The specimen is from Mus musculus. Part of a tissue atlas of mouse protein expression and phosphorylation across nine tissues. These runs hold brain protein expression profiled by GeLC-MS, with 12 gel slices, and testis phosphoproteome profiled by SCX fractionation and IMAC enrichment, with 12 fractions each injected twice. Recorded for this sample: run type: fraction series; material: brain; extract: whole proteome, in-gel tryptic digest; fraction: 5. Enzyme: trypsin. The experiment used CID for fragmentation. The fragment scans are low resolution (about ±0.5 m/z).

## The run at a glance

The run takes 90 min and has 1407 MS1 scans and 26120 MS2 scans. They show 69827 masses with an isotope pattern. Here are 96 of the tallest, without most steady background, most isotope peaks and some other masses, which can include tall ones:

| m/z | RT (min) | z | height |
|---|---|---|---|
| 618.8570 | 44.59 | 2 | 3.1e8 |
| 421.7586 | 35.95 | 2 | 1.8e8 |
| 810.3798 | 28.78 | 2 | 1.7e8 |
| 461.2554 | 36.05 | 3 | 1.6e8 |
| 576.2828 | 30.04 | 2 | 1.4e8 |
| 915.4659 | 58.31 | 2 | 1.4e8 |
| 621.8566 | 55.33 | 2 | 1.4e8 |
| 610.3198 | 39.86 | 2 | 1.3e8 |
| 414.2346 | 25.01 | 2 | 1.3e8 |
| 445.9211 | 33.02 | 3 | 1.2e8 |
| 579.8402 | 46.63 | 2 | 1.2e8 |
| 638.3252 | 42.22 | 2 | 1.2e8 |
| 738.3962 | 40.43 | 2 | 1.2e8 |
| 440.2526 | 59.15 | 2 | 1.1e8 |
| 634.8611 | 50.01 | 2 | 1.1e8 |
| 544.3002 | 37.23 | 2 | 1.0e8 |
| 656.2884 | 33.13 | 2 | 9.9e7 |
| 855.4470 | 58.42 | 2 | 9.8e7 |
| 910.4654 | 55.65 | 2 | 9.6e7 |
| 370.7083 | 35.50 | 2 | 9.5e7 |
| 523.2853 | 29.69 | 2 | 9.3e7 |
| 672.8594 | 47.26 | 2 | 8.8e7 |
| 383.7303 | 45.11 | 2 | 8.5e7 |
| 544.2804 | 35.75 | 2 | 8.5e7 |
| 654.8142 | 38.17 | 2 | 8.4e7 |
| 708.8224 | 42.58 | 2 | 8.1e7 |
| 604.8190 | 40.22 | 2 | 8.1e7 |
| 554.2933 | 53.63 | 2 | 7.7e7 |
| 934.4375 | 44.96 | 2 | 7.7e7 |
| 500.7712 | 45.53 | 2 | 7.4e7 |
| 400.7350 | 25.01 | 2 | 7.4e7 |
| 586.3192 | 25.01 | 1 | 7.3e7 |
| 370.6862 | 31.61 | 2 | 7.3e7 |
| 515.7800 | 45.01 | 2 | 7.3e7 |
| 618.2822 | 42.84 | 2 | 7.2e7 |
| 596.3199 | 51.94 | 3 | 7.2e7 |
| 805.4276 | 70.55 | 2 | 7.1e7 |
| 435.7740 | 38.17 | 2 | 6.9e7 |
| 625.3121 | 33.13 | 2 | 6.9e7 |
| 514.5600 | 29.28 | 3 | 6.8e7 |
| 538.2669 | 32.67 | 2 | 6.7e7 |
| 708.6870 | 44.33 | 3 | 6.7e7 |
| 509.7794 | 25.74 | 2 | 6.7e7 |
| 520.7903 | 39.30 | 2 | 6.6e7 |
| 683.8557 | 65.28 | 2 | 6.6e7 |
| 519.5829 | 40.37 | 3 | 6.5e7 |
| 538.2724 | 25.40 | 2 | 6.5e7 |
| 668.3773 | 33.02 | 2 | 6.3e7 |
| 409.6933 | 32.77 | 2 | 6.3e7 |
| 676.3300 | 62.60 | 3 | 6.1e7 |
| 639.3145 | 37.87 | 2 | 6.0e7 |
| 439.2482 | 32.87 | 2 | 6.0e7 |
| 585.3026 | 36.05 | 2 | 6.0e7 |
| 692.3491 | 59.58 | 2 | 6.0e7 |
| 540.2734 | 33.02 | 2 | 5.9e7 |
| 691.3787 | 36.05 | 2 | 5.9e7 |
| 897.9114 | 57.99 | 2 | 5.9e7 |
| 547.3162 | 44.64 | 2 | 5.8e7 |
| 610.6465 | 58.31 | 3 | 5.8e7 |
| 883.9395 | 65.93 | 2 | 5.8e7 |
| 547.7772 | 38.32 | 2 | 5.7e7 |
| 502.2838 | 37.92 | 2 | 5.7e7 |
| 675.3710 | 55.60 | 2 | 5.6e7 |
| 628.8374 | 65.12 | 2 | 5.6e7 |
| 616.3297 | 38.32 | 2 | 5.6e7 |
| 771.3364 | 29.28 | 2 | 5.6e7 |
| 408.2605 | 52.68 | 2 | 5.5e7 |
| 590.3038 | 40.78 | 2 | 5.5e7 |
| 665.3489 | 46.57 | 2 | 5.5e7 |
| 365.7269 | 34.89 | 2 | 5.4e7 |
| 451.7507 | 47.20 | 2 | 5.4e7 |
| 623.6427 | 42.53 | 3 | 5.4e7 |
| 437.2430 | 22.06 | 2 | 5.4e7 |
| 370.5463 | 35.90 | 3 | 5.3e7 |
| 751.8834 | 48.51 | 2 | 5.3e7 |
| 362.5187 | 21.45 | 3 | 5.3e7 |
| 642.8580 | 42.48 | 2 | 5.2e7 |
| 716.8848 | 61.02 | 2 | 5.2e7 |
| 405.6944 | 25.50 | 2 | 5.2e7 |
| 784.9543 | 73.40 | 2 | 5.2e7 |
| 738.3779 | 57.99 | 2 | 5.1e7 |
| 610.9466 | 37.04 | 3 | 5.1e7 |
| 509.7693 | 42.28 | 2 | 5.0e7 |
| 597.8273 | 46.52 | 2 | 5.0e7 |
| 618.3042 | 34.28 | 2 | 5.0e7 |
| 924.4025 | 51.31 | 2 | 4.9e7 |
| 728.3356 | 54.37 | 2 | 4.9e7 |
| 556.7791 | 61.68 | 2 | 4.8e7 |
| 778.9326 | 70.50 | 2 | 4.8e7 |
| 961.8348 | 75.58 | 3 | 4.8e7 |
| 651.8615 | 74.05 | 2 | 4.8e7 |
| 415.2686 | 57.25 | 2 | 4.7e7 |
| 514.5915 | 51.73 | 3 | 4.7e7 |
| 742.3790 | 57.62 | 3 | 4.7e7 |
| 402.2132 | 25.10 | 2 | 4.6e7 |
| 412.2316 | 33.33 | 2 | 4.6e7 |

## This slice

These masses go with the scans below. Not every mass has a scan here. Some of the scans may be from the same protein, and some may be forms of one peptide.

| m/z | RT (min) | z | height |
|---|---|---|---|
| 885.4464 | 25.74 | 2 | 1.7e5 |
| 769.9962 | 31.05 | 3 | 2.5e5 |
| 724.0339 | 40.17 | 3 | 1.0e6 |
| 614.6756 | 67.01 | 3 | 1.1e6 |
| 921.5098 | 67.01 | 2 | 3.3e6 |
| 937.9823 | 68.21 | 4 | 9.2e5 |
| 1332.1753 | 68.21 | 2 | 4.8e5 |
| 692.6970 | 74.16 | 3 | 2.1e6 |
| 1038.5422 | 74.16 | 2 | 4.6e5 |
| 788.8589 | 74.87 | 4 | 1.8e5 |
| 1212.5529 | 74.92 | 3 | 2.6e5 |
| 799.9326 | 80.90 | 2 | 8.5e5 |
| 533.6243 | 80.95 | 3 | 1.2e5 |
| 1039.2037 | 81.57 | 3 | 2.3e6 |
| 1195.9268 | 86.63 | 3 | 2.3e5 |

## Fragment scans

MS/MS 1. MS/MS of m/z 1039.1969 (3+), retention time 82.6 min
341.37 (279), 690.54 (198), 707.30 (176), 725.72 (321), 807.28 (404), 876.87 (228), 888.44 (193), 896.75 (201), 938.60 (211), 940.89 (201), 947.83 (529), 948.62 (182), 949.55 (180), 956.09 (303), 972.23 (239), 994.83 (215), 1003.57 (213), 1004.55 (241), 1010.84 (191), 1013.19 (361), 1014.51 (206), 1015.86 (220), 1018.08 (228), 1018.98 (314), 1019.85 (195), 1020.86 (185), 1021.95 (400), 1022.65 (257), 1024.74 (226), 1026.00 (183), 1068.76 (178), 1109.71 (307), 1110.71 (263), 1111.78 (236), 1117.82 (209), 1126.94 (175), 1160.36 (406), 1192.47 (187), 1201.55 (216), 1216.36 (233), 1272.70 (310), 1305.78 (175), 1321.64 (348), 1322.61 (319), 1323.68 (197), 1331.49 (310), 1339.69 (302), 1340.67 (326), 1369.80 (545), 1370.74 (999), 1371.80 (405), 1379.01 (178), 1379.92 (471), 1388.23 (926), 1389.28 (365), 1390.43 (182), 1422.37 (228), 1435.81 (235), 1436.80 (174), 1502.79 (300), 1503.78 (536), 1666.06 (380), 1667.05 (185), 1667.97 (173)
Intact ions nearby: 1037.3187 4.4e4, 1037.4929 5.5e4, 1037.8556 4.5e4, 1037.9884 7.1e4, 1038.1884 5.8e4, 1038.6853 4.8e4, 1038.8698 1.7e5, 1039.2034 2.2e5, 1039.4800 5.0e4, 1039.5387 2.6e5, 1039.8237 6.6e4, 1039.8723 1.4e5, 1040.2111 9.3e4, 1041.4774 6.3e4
Peaks accounted for:
341.37,y3+
725.72,y13++
807.28,y14++
896.75,y8+
1321.64,b11-H2O+
1322.61,b11-H2O+ M+1
1331.49,b22++
1339.69,b11+
1369.80,y23++
1388.23,b23++
1502.79,b12+
1666.06,b13+
1667.05,b13+ M+1
Candidates, best first:
* TIYSEQEIFDIYYPTEQVTIQ(deam)VLPPK | unlikely, 35%
* TIYSEQEIFDIYYPTEQ(deam)VTIQVLPPK | unlikely, 25%
* TIYSEQ(deam)EIFDIYYPTEQVTIQVLPPK | unlikely, 25%
Source protein: CD166 antigen (Alcam, Q61490)

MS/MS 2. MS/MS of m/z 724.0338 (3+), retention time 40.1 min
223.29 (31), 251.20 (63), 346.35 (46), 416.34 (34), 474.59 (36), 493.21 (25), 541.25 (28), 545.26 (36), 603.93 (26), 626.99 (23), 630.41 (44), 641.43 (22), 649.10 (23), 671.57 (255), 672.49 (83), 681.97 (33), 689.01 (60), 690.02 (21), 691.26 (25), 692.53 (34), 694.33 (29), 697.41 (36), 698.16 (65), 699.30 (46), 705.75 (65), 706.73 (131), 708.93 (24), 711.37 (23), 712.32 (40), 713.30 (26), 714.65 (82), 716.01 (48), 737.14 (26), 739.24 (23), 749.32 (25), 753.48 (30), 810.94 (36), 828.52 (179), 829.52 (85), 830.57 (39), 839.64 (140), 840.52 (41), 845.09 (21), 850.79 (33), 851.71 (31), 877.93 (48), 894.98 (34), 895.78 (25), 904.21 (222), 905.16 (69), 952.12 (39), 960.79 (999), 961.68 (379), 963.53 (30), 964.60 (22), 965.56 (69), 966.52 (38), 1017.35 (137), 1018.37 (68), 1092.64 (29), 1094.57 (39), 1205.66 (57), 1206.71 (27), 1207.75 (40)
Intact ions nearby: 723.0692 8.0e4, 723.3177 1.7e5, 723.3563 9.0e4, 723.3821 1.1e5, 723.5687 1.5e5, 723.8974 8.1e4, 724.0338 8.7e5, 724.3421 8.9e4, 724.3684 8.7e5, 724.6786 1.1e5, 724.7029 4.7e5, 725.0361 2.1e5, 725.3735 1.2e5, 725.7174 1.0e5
Peaks accounted for:
223.29,a2+
251.20,b2+
346.35,b3-H2O+
416.34,y4+
545.26,y5+
694.33,b7+
810.94,y16++
828.52,y8+
829.52,y8+ M+1
839.64,y17++
904.21,y18++
960.79,y19++
963.53,b10+
964.60,b10+ M+1
965.56,y9+
966.52,y9+ M+1
1017.35,y20++
1094.57,y10+
1205.66,b12+
1206.71,b12+ M+1
1207.75,y11+
Candidates, best first:
* HILEGGSGVIIEHPGEESPGR | confident, 99%
Source protein: Protein FAM171B (Fam171b, Q14CH0)

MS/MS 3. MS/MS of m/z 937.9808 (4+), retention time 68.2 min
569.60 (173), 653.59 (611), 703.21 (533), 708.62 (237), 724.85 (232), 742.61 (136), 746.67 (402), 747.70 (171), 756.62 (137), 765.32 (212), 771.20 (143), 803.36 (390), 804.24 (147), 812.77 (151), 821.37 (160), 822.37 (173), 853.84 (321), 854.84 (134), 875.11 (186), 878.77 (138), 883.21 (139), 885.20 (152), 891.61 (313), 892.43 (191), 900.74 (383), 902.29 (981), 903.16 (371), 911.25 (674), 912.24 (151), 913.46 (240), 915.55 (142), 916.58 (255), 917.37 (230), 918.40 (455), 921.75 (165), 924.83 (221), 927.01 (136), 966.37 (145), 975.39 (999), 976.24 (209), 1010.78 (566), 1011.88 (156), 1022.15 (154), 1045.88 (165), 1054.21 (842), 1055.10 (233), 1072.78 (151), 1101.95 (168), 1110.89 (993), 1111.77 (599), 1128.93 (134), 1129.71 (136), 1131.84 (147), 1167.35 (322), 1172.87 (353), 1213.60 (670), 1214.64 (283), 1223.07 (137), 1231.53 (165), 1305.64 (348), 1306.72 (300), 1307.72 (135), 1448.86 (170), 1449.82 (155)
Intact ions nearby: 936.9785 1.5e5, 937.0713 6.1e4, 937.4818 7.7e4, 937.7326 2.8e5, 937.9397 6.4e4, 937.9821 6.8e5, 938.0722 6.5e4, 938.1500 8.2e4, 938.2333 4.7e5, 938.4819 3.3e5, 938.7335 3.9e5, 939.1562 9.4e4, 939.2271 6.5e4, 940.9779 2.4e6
Peaks accounted for:
708.62,b16++
742.61,y6+
891.61,b20-H2O++
900.74,b20++
921.75,y28+++
927.01,b21-H2O++
975.39,y19++
1010.78,y20++
1022.15,b23++
1072.78,b24++
1128.93,b25++
1172.87,b26++
1231.53,y24++
Candidates, best first:
* TKGDTPASAASTGAAQIISAAGDTLSVPAPAVQ(deam)HEDTIK | possible, 55%
* TKGDTPASAASTGAAQIISAAGDTLSVPAPAVQHEDTIK with an M+1 precursor | unlikely, 20%
Source protein: MICOS complex subunit Mic60 (Immt, Q8CAQ8), if the peptide is right

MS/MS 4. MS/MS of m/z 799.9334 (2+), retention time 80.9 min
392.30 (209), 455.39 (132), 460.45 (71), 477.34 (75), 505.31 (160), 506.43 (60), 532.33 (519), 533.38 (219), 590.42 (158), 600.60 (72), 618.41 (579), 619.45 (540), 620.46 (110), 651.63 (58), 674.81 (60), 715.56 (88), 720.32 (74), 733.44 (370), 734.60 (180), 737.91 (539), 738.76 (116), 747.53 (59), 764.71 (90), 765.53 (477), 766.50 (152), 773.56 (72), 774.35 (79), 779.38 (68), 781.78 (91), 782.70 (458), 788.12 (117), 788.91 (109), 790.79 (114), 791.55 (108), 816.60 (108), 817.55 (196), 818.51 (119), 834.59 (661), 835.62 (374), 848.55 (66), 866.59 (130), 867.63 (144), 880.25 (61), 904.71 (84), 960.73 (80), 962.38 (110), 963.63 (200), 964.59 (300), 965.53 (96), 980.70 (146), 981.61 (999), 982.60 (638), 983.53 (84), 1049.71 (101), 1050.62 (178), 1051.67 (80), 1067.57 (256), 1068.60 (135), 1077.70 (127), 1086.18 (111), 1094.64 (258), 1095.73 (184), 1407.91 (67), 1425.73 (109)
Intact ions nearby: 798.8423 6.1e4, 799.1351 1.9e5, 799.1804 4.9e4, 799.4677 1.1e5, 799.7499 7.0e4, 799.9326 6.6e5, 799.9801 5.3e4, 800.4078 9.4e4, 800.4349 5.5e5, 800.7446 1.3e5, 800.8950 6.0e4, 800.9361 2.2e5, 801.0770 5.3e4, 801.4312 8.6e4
Peaks accounted for:
392.30,b3+
477.34,a4+
505.31,b4+
506.43,b4+ M+1
532.33,y4+
533.38,y4+ M+1
590.42,a5+
600.60,b5-H2O+
618.41,b5+
619.45,y5+
620.46,y5+ M+1
733.44,y6+
734.60,y6+ M+1
747.53,b6-H2O+
765.53,b6+
766.50,b6+ M+1
834.59,y7+
835.62,y7+ M+1
848.55,b7-H2O+
866.59,b7+
963.63,b8-NH3+ or y8-H2O+
964.59,y8-NH3+
965.53,y8-NH3+ M+1
980.70,b8+
981.61,y8+
982.60,y8+ M+1
1050.62,b9-NH3+
1051.67,b9-NH3+ M+1
1067.57,b9+
1068.60,b9+ M+1
1094.64,y9+
1095.73,y9+ M+1
1407.91,b12-NH3+
Candidates, best first:
* LYDLLFTNSPFLR | confident, 99%
Source protein: Protein Aster-B (Gramd1b, Q80TI0)

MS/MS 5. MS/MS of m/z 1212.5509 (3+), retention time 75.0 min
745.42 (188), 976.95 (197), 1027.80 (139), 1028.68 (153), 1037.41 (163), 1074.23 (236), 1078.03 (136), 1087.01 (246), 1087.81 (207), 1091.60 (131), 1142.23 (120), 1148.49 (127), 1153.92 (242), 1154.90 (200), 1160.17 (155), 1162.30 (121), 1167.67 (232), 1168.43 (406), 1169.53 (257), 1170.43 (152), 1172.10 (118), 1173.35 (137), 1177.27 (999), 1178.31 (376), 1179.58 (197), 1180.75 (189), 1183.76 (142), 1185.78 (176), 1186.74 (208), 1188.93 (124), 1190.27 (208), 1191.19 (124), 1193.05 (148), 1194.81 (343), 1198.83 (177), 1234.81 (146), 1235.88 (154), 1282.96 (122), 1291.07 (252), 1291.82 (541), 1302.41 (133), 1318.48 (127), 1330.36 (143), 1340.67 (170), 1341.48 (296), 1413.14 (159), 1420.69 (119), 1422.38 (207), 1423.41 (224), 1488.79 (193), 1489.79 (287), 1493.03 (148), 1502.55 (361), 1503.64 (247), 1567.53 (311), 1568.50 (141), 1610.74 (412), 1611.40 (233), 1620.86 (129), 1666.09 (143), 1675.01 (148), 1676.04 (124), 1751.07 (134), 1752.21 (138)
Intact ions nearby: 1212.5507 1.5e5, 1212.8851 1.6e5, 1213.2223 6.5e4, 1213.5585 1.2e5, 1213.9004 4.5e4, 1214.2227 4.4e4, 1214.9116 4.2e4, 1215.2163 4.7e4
Peaks accounted for:
745.42,y11++
1037.41,b9-NH3+
1074.23,b19++ or y26+++
1142.23,y18++
1160.17,y28+++
1167.67,b10+
1177.27,y19++
1291.82,y21++
1330.36,b23++
1341.48,y22++
1489.79,y11+
1502.55,y24++
1567.53,y25++
1610.74,y26++
Candidates, best first:
* ASQESEC(cam)YVIDAEVLTHDVPYHDYFYTIN(deam)R | likely, 80%
* ASQESEC(cam)YVIDAEVLTHDVPYHDYFYTINR with an M+1 precursor | unlikely, 5%
Source protein: Protein Aster-B (Gramd1b, Q80TI0)

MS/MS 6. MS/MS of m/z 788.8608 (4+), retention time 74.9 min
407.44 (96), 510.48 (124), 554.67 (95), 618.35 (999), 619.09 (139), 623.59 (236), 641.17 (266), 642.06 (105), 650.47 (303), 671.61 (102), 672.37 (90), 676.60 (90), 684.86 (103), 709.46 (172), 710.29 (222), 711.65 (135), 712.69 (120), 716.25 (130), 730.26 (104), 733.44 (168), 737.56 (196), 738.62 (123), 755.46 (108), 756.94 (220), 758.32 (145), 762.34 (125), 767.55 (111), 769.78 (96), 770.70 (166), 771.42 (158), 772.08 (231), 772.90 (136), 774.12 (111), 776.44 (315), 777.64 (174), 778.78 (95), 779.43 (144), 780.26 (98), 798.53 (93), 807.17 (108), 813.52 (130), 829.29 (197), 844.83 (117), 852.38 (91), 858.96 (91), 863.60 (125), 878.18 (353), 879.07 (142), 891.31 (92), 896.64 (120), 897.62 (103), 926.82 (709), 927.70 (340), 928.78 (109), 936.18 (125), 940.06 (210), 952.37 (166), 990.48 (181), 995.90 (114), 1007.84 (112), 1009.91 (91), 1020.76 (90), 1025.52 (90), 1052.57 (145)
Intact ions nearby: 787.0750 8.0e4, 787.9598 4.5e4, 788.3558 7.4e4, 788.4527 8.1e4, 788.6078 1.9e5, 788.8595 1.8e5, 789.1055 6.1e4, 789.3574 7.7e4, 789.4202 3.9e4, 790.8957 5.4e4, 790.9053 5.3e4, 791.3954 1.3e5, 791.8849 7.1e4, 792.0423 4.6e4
Peaks accounted for:
618.35,y15+++
650.47,b11++
878.18,y14++
926.82,y15++ or b16-H2O++
1025.52,b9+
Candidates, best first:
* FWASMMEAANC(cam)PPDYVPPEIFHFHTR with an M+2 precursor | probable, 85%
Source protein: Dipeptidyl peptidase 9 (Dpp9, Q8BVG4)

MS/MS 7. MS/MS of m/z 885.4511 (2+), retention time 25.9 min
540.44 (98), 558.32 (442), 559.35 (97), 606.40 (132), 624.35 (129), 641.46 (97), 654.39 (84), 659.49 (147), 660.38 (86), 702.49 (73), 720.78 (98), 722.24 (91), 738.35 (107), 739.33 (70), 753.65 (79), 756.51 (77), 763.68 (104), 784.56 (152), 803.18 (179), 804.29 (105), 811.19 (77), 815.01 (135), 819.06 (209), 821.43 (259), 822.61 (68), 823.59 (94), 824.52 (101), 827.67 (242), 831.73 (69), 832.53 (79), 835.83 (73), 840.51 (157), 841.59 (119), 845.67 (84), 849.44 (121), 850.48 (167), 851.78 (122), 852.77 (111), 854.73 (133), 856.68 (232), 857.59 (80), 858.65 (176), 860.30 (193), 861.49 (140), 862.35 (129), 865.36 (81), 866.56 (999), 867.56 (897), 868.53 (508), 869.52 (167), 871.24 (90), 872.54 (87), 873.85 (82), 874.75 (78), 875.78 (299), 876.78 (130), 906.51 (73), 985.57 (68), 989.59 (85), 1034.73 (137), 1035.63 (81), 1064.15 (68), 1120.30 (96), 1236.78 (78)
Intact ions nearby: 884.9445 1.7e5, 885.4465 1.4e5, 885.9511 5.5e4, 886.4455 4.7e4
Peaks accounted for:
763.68,y14++
784.56,y7+
827.67,y15++
872.54,b8+
985.57,b9+
1034.73,y9+
1035.63,y9+ M+1
Candidates, best first:
* DQTTSTTHINHISSVK with an M+1 precursor | possible, 45%
Source protein: Protein FAM171B (Fam171b, Q14CH0), if the peptide is right

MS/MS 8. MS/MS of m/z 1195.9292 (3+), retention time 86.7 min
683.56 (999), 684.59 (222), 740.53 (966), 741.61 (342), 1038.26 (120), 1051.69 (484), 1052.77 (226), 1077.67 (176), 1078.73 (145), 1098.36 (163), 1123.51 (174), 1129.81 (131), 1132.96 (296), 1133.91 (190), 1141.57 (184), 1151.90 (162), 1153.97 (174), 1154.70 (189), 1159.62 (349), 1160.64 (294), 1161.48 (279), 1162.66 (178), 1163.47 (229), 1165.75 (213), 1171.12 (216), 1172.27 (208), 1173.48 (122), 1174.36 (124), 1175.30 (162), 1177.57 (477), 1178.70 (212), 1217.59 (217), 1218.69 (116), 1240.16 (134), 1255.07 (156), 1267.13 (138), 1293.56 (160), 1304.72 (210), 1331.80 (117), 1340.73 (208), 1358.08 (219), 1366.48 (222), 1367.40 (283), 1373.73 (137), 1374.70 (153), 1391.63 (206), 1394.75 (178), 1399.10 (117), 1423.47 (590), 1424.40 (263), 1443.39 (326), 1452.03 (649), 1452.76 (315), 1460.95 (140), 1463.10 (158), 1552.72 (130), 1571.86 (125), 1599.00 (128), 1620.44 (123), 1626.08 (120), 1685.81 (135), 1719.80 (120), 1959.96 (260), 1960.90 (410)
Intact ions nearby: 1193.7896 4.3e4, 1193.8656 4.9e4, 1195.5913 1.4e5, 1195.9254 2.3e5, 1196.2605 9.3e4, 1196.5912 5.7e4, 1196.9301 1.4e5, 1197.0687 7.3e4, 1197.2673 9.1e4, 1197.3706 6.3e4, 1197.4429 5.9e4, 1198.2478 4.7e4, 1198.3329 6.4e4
Peaks accounted for:
683.56,y7+
684.59,y7+ M+1
740.53,y8+
741.61,y8+ M+1
1141.57,y24++
1217.59,b11+
1218.69,b11+ M+1
1293.56,b26++
1304.72,b12+
1373.73,b13-H2O+
1374.70,b13-NH3+
1391.63,b13+
1423.47,b28++
1452.03,b29++
1626.08,y17+
1719.80,b35++
1959.96,b19+
Candidates, best first:
* ASLNPFDEDDLSSPTEGAISPAAVEAFLGPPAAVTK with an M+1 precursor | possible, 55%
Source protein: Rabenosyn-5 (Rbsn, Q80Y56), if the peptide is right

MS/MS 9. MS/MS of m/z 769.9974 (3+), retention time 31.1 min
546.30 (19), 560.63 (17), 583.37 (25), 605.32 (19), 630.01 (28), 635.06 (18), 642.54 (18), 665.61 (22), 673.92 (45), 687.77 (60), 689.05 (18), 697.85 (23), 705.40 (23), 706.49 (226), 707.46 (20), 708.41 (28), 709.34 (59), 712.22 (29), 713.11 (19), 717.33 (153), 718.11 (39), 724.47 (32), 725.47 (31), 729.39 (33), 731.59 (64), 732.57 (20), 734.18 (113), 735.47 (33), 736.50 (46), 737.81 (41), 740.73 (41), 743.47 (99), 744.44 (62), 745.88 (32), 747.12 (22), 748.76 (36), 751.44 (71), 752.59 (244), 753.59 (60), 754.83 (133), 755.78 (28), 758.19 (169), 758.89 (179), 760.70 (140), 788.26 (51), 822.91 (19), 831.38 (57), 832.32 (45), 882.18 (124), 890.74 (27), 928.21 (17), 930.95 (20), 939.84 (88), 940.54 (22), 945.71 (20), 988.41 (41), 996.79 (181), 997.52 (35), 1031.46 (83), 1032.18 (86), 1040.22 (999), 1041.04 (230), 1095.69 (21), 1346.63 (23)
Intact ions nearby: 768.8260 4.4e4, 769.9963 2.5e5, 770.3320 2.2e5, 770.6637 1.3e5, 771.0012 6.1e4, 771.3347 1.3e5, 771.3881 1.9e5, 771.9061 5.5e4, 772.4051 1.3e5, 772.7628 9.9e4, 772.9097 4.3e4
Peaks accounted for:
673.92,y12++
717.33,b7-NH3+ or b14-H2O++
731.59,y13++
734.18,b7+
743.47,y6+
744.44,y6+ M+1
831.38,y15++
882.18,y16++
939.84,y17++
988.41,y8+
996.79,y18++
1040.22,y19++
1346.63,y12+
Candidates, best first:
* TQSNDTSLDSGVDMNEHQSSR | confident, 99%
Source protein: Protein FAM171B (Fam171b, Q14CH0)

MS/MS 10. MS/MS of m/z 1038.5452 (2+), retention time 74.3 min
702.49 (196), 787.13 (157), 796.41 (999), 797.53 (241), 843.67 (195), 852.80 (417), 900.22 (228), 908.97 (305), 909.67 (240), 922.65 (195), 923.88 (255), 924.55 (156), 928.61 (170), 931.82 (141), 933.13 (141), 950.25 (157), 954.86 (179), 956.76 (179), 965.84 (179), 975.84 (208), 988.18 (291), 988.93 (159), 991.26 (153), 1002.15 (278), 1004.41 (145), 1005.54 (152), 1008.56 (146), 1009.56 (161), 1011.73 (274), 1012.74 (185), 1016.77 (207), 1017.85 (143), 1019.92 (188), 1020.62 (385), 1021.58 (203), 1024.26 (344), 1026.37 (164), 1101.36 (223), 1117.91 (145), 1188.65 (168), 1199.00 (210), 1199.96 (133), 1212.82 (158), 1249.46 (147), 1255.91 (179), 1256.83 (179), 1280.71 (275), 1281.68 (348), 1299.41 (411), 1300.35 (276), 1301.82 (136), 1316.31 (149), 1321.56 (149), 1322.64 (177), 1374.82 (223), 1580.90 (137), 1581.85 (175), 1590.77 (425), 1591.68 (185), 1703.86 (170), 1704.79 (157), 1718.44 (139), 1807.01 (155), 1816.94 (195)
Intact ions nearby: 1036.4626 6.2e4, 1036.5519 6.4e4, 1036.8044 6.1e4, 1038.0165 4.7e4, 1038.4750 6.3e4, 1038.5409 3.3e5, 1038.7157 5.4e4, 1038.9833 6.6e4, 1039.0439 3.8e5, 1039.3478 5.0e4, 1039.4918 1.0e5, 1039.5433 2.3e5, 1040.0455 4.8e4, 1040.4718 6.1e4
Peaks accounted for:
702.49,y6+
796.41,b7+
797.53,b7+ M+1
852.80,b15++
908.97,b16++
1188.65,b11+
1280.71,y11+
1374.82,b12+
1580.90,y14+
1590.77,b14+
1591.68,b14+ M+1
1703.86,b15+
1704.79,b15+ M+1
1807.01,y16+
1816.94,b16+
Candidates, best first:
* IRPEGQDSAFSWTDLLIK | confident, 99%
Source protein: Methionine--tRNA ligase, cytoplasmic (Mars1, Q68FL6)

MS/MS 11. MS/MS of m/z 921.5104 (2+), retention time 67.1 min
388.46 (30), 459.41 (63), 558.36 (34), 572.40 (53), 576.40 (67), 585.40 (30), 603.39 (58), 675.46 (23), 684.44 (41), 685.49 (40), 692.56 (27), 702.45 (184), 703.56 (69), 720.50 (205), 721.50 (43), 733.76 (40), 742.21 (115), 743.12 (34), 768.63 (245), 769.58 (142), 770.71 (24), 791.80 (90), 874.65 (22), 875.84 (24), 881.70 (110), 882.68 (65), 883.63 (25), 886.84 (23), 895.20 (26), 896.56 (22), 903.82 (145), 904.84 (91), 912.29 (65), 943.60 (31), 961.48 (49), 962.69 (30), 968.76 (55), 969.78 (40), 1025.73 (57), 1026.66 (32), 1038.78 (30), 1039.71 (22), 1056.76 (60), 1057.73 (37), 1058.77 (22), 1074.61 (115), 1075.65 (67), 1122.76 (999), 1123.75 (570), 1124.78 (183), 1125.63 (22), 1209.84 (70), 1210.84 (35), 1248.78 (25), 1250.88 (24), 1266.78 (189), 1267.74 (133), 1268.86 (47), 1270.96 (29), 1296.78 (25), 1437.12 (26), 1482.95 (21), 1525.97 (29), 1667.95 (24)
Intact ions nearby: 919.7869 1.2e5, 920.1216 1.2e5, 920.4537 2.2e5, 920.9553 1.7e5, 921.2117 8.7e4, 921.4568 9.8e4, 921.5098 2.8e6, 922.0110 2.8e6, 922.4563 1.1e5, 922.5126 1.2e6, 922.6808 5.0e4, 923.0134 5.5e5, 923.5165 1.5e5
Peaks accounted for:
388.46,y4+
459.41,y5+
558.36,b5-H2O+
572.40,y6+
576.40,b5+
692.56,a7+
702.45,b7-H2O+
703.56,b7-H2O+ M+1
720.50,b7+
721.50,b7+ M+1
742.21,y16++
768.63,y8+
769.58,y8+ M+1
791.80,y17++
874.65,b9+
881.70,y9+
882.68,y9+ M+1
943.60,b10-H2O+
961.48,b10+
968.76,y10+
969.78,y10+ M+1
1025.73,y11+
1026.66,y11+ M+1
1056.76,b11-H2O+
1057.73,b11-H2O+ M+1
1074.61,b11+
1075.65,b11+ M+1
1122.76,y12+
1123.75,y12+ M+1
1209.84,y13+
1210.84,y13+ M+1
1248.78,y14-H2O+
1266.78,y14+
1267.74,y14+ M+1
1482.95,y16+
1525.97,b16+
1667.95,b18+
Candidates, best first:
* LFVSEGSPGSLPVLAAAAR | confident, 99%
Source protein: Methionine--tRNA ligase, cytoplasmic (Mars1, Q68FL6)

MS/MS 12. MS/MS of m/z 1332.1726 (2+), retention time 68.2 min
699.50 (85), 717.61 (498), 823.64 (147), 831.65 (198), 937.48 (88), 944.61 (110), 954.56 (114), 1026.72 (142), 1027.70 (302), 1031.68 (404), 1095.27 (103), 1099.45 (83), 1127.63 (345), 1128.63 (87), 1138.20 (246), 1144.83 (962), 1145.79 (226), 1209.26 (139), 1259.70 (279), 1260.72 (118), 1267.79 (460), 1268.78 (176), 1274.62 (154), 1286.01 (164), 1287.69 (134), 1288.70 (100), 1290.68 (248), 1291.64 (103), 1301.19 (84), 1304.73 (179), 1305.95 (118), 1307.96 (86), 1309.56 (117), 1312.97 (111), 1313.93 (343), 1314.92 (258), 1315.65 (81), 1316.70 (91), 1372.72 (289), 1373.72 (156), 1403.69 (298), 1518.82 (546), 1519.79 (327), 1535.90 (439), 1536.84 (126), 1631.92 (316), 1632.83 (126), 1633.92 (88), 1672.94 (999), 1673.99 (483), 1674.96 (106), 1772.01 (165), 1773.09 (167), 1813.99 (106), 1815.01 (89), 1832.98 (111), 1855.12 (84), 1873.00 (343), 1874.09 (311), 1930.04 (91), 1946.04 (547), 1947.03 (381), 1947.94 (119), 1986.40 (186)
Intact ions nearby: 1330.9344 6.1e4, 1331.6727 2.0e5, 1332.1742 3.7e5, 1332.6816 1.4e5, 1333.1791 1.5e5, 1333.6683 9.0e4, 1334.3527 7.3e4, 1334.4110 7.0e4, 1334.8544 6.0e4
Peaks accounted for:
699.50,y7-H2O+
717.61,y7+
831.65,y8+
944.61,y9+
1031.68,y10+
1127.63,b11+
1128.63,b11+ M+1
1138.20,y21++
1144.83,y11+
1145.79,y11+ M+1
1209.26,y23++
1259.70,y12+
1260.72,y12+ M+1
1290.68,b12+
1291.64,b12+ M+1
1372.72,y13+
1373.72,y13+ M+1
1403.69,b13+
1518.82,b14+
1519.79,b14+ M+1
1535.90,y14+
1536.84,y14+ M+1
1631.92,b15+
1632.83,b15+ M+1
1672.94,y15+
1673.99,y15+ M+1
1772.01,y16+
1773.09,y16+ M+1
1813.99,b17-H2O+
1873.00,y17+
1874.09,y17+ M+1
1946.04,b18+
1947.03,b18+ M+1
Candidates, best first:
* NMAASTTITVHYLDLSLNPSGEVTK with an M+1 precursor | probable, 90%
* N(deam)MAASTTITVHYLDLSLNPSGEVTK | unlikely, 10%
Source protein: CD166 antigen (Alcam, Q61490)

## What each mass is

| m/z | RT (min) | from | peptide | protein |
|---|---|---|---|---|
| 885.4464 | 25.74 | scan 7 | DQTTSTTHINHISSVK with an M+1 precursor (only a guess) | Fam171b, if the peptide is right |
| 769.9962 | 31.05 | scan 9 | TQSNDTSLDSGVDMNEHQSSR | Fam171b |
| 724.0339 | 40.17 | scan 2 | HILEGGSGVIIEHPGEESPGR | Fam171b |
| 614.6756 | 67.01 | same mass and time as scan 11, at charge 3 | LFVSEGSPGSLPVLAAAAR | Mars1 |
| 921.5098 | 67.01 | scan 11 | LFVSEGSPGSLPVLAAAAR | Mars1 |
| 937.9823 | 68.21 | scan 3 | TKGDTPASAASTGAAQIISAAGDTLSVPAPAVQ(deam)HEDTIK (uncertain) | Immt, if the peptide is right |
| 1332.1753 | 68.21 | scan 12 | NMAASTTITVHYLDLSLNPSGEVTK with an M+1 precursor | Alcam |
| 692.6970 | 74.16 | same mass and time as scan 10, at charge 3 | IRPEGQDSAFSWTDLLIK | Mars1 |
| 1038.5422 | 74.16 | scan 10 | IRPEGQDSAFSWTDLLIK | Mars1 |
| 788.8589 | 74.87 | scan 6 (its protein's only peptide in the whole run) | FWASMMEAANC(cam)PPDYVPPEIFHFHTR with an M+2 precursor | Dpp9 (rests on one peptide) |
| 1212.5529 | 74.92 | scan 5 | ASQESEC(cam)YVIDAEVLTHDVPYHDYFYTIN(deam)R (uncertain) | Gramd1b |
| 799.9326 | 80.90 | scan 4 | LYDLLFTNSPFLR | Gramd1b |
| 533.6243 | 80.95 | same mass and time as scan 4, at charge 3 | LYDLLFTNSPFLR | Gramd1b |
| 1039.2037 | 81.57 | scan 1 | TIYSEQEIFDIYYPTEQVTIQ(deam)VLPPK (site uncertain) | Alcam |
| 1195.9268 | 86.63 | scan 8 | ASLNPFDEDDLSSPTEGAISPAAVEAFLGPPAAVTK with an M+1 precursor (uncertain) | Rbsn, if the peptide is right |

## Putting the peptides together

- Scans 1 and 12: 2 peptides of CD166 antigen (Alcam, Q61490). These scans cover residues 232-257 and 320-344 of its 583 residues.
- Scans 2 and 9: 2 peptides of Protein FAM171B (Fam171b, Q14CH0). These scans cover residues 696-716 and 760-780 of its 825 residues. Scan 7 may belong here too.
- Scans 4 and 5: 2 peptides of Protein Aster-B (Gramd1b, Q80TI0). These scans cover residues 388-400 and 454-483 of its 738 residues.
- Scans 10 and 11: 2 peptides of Methionine--tRNA ligase, cytoplasmic (Mars1, Q68FL6). These scans cover residues 3-21 and 626-643 of its 902 residues.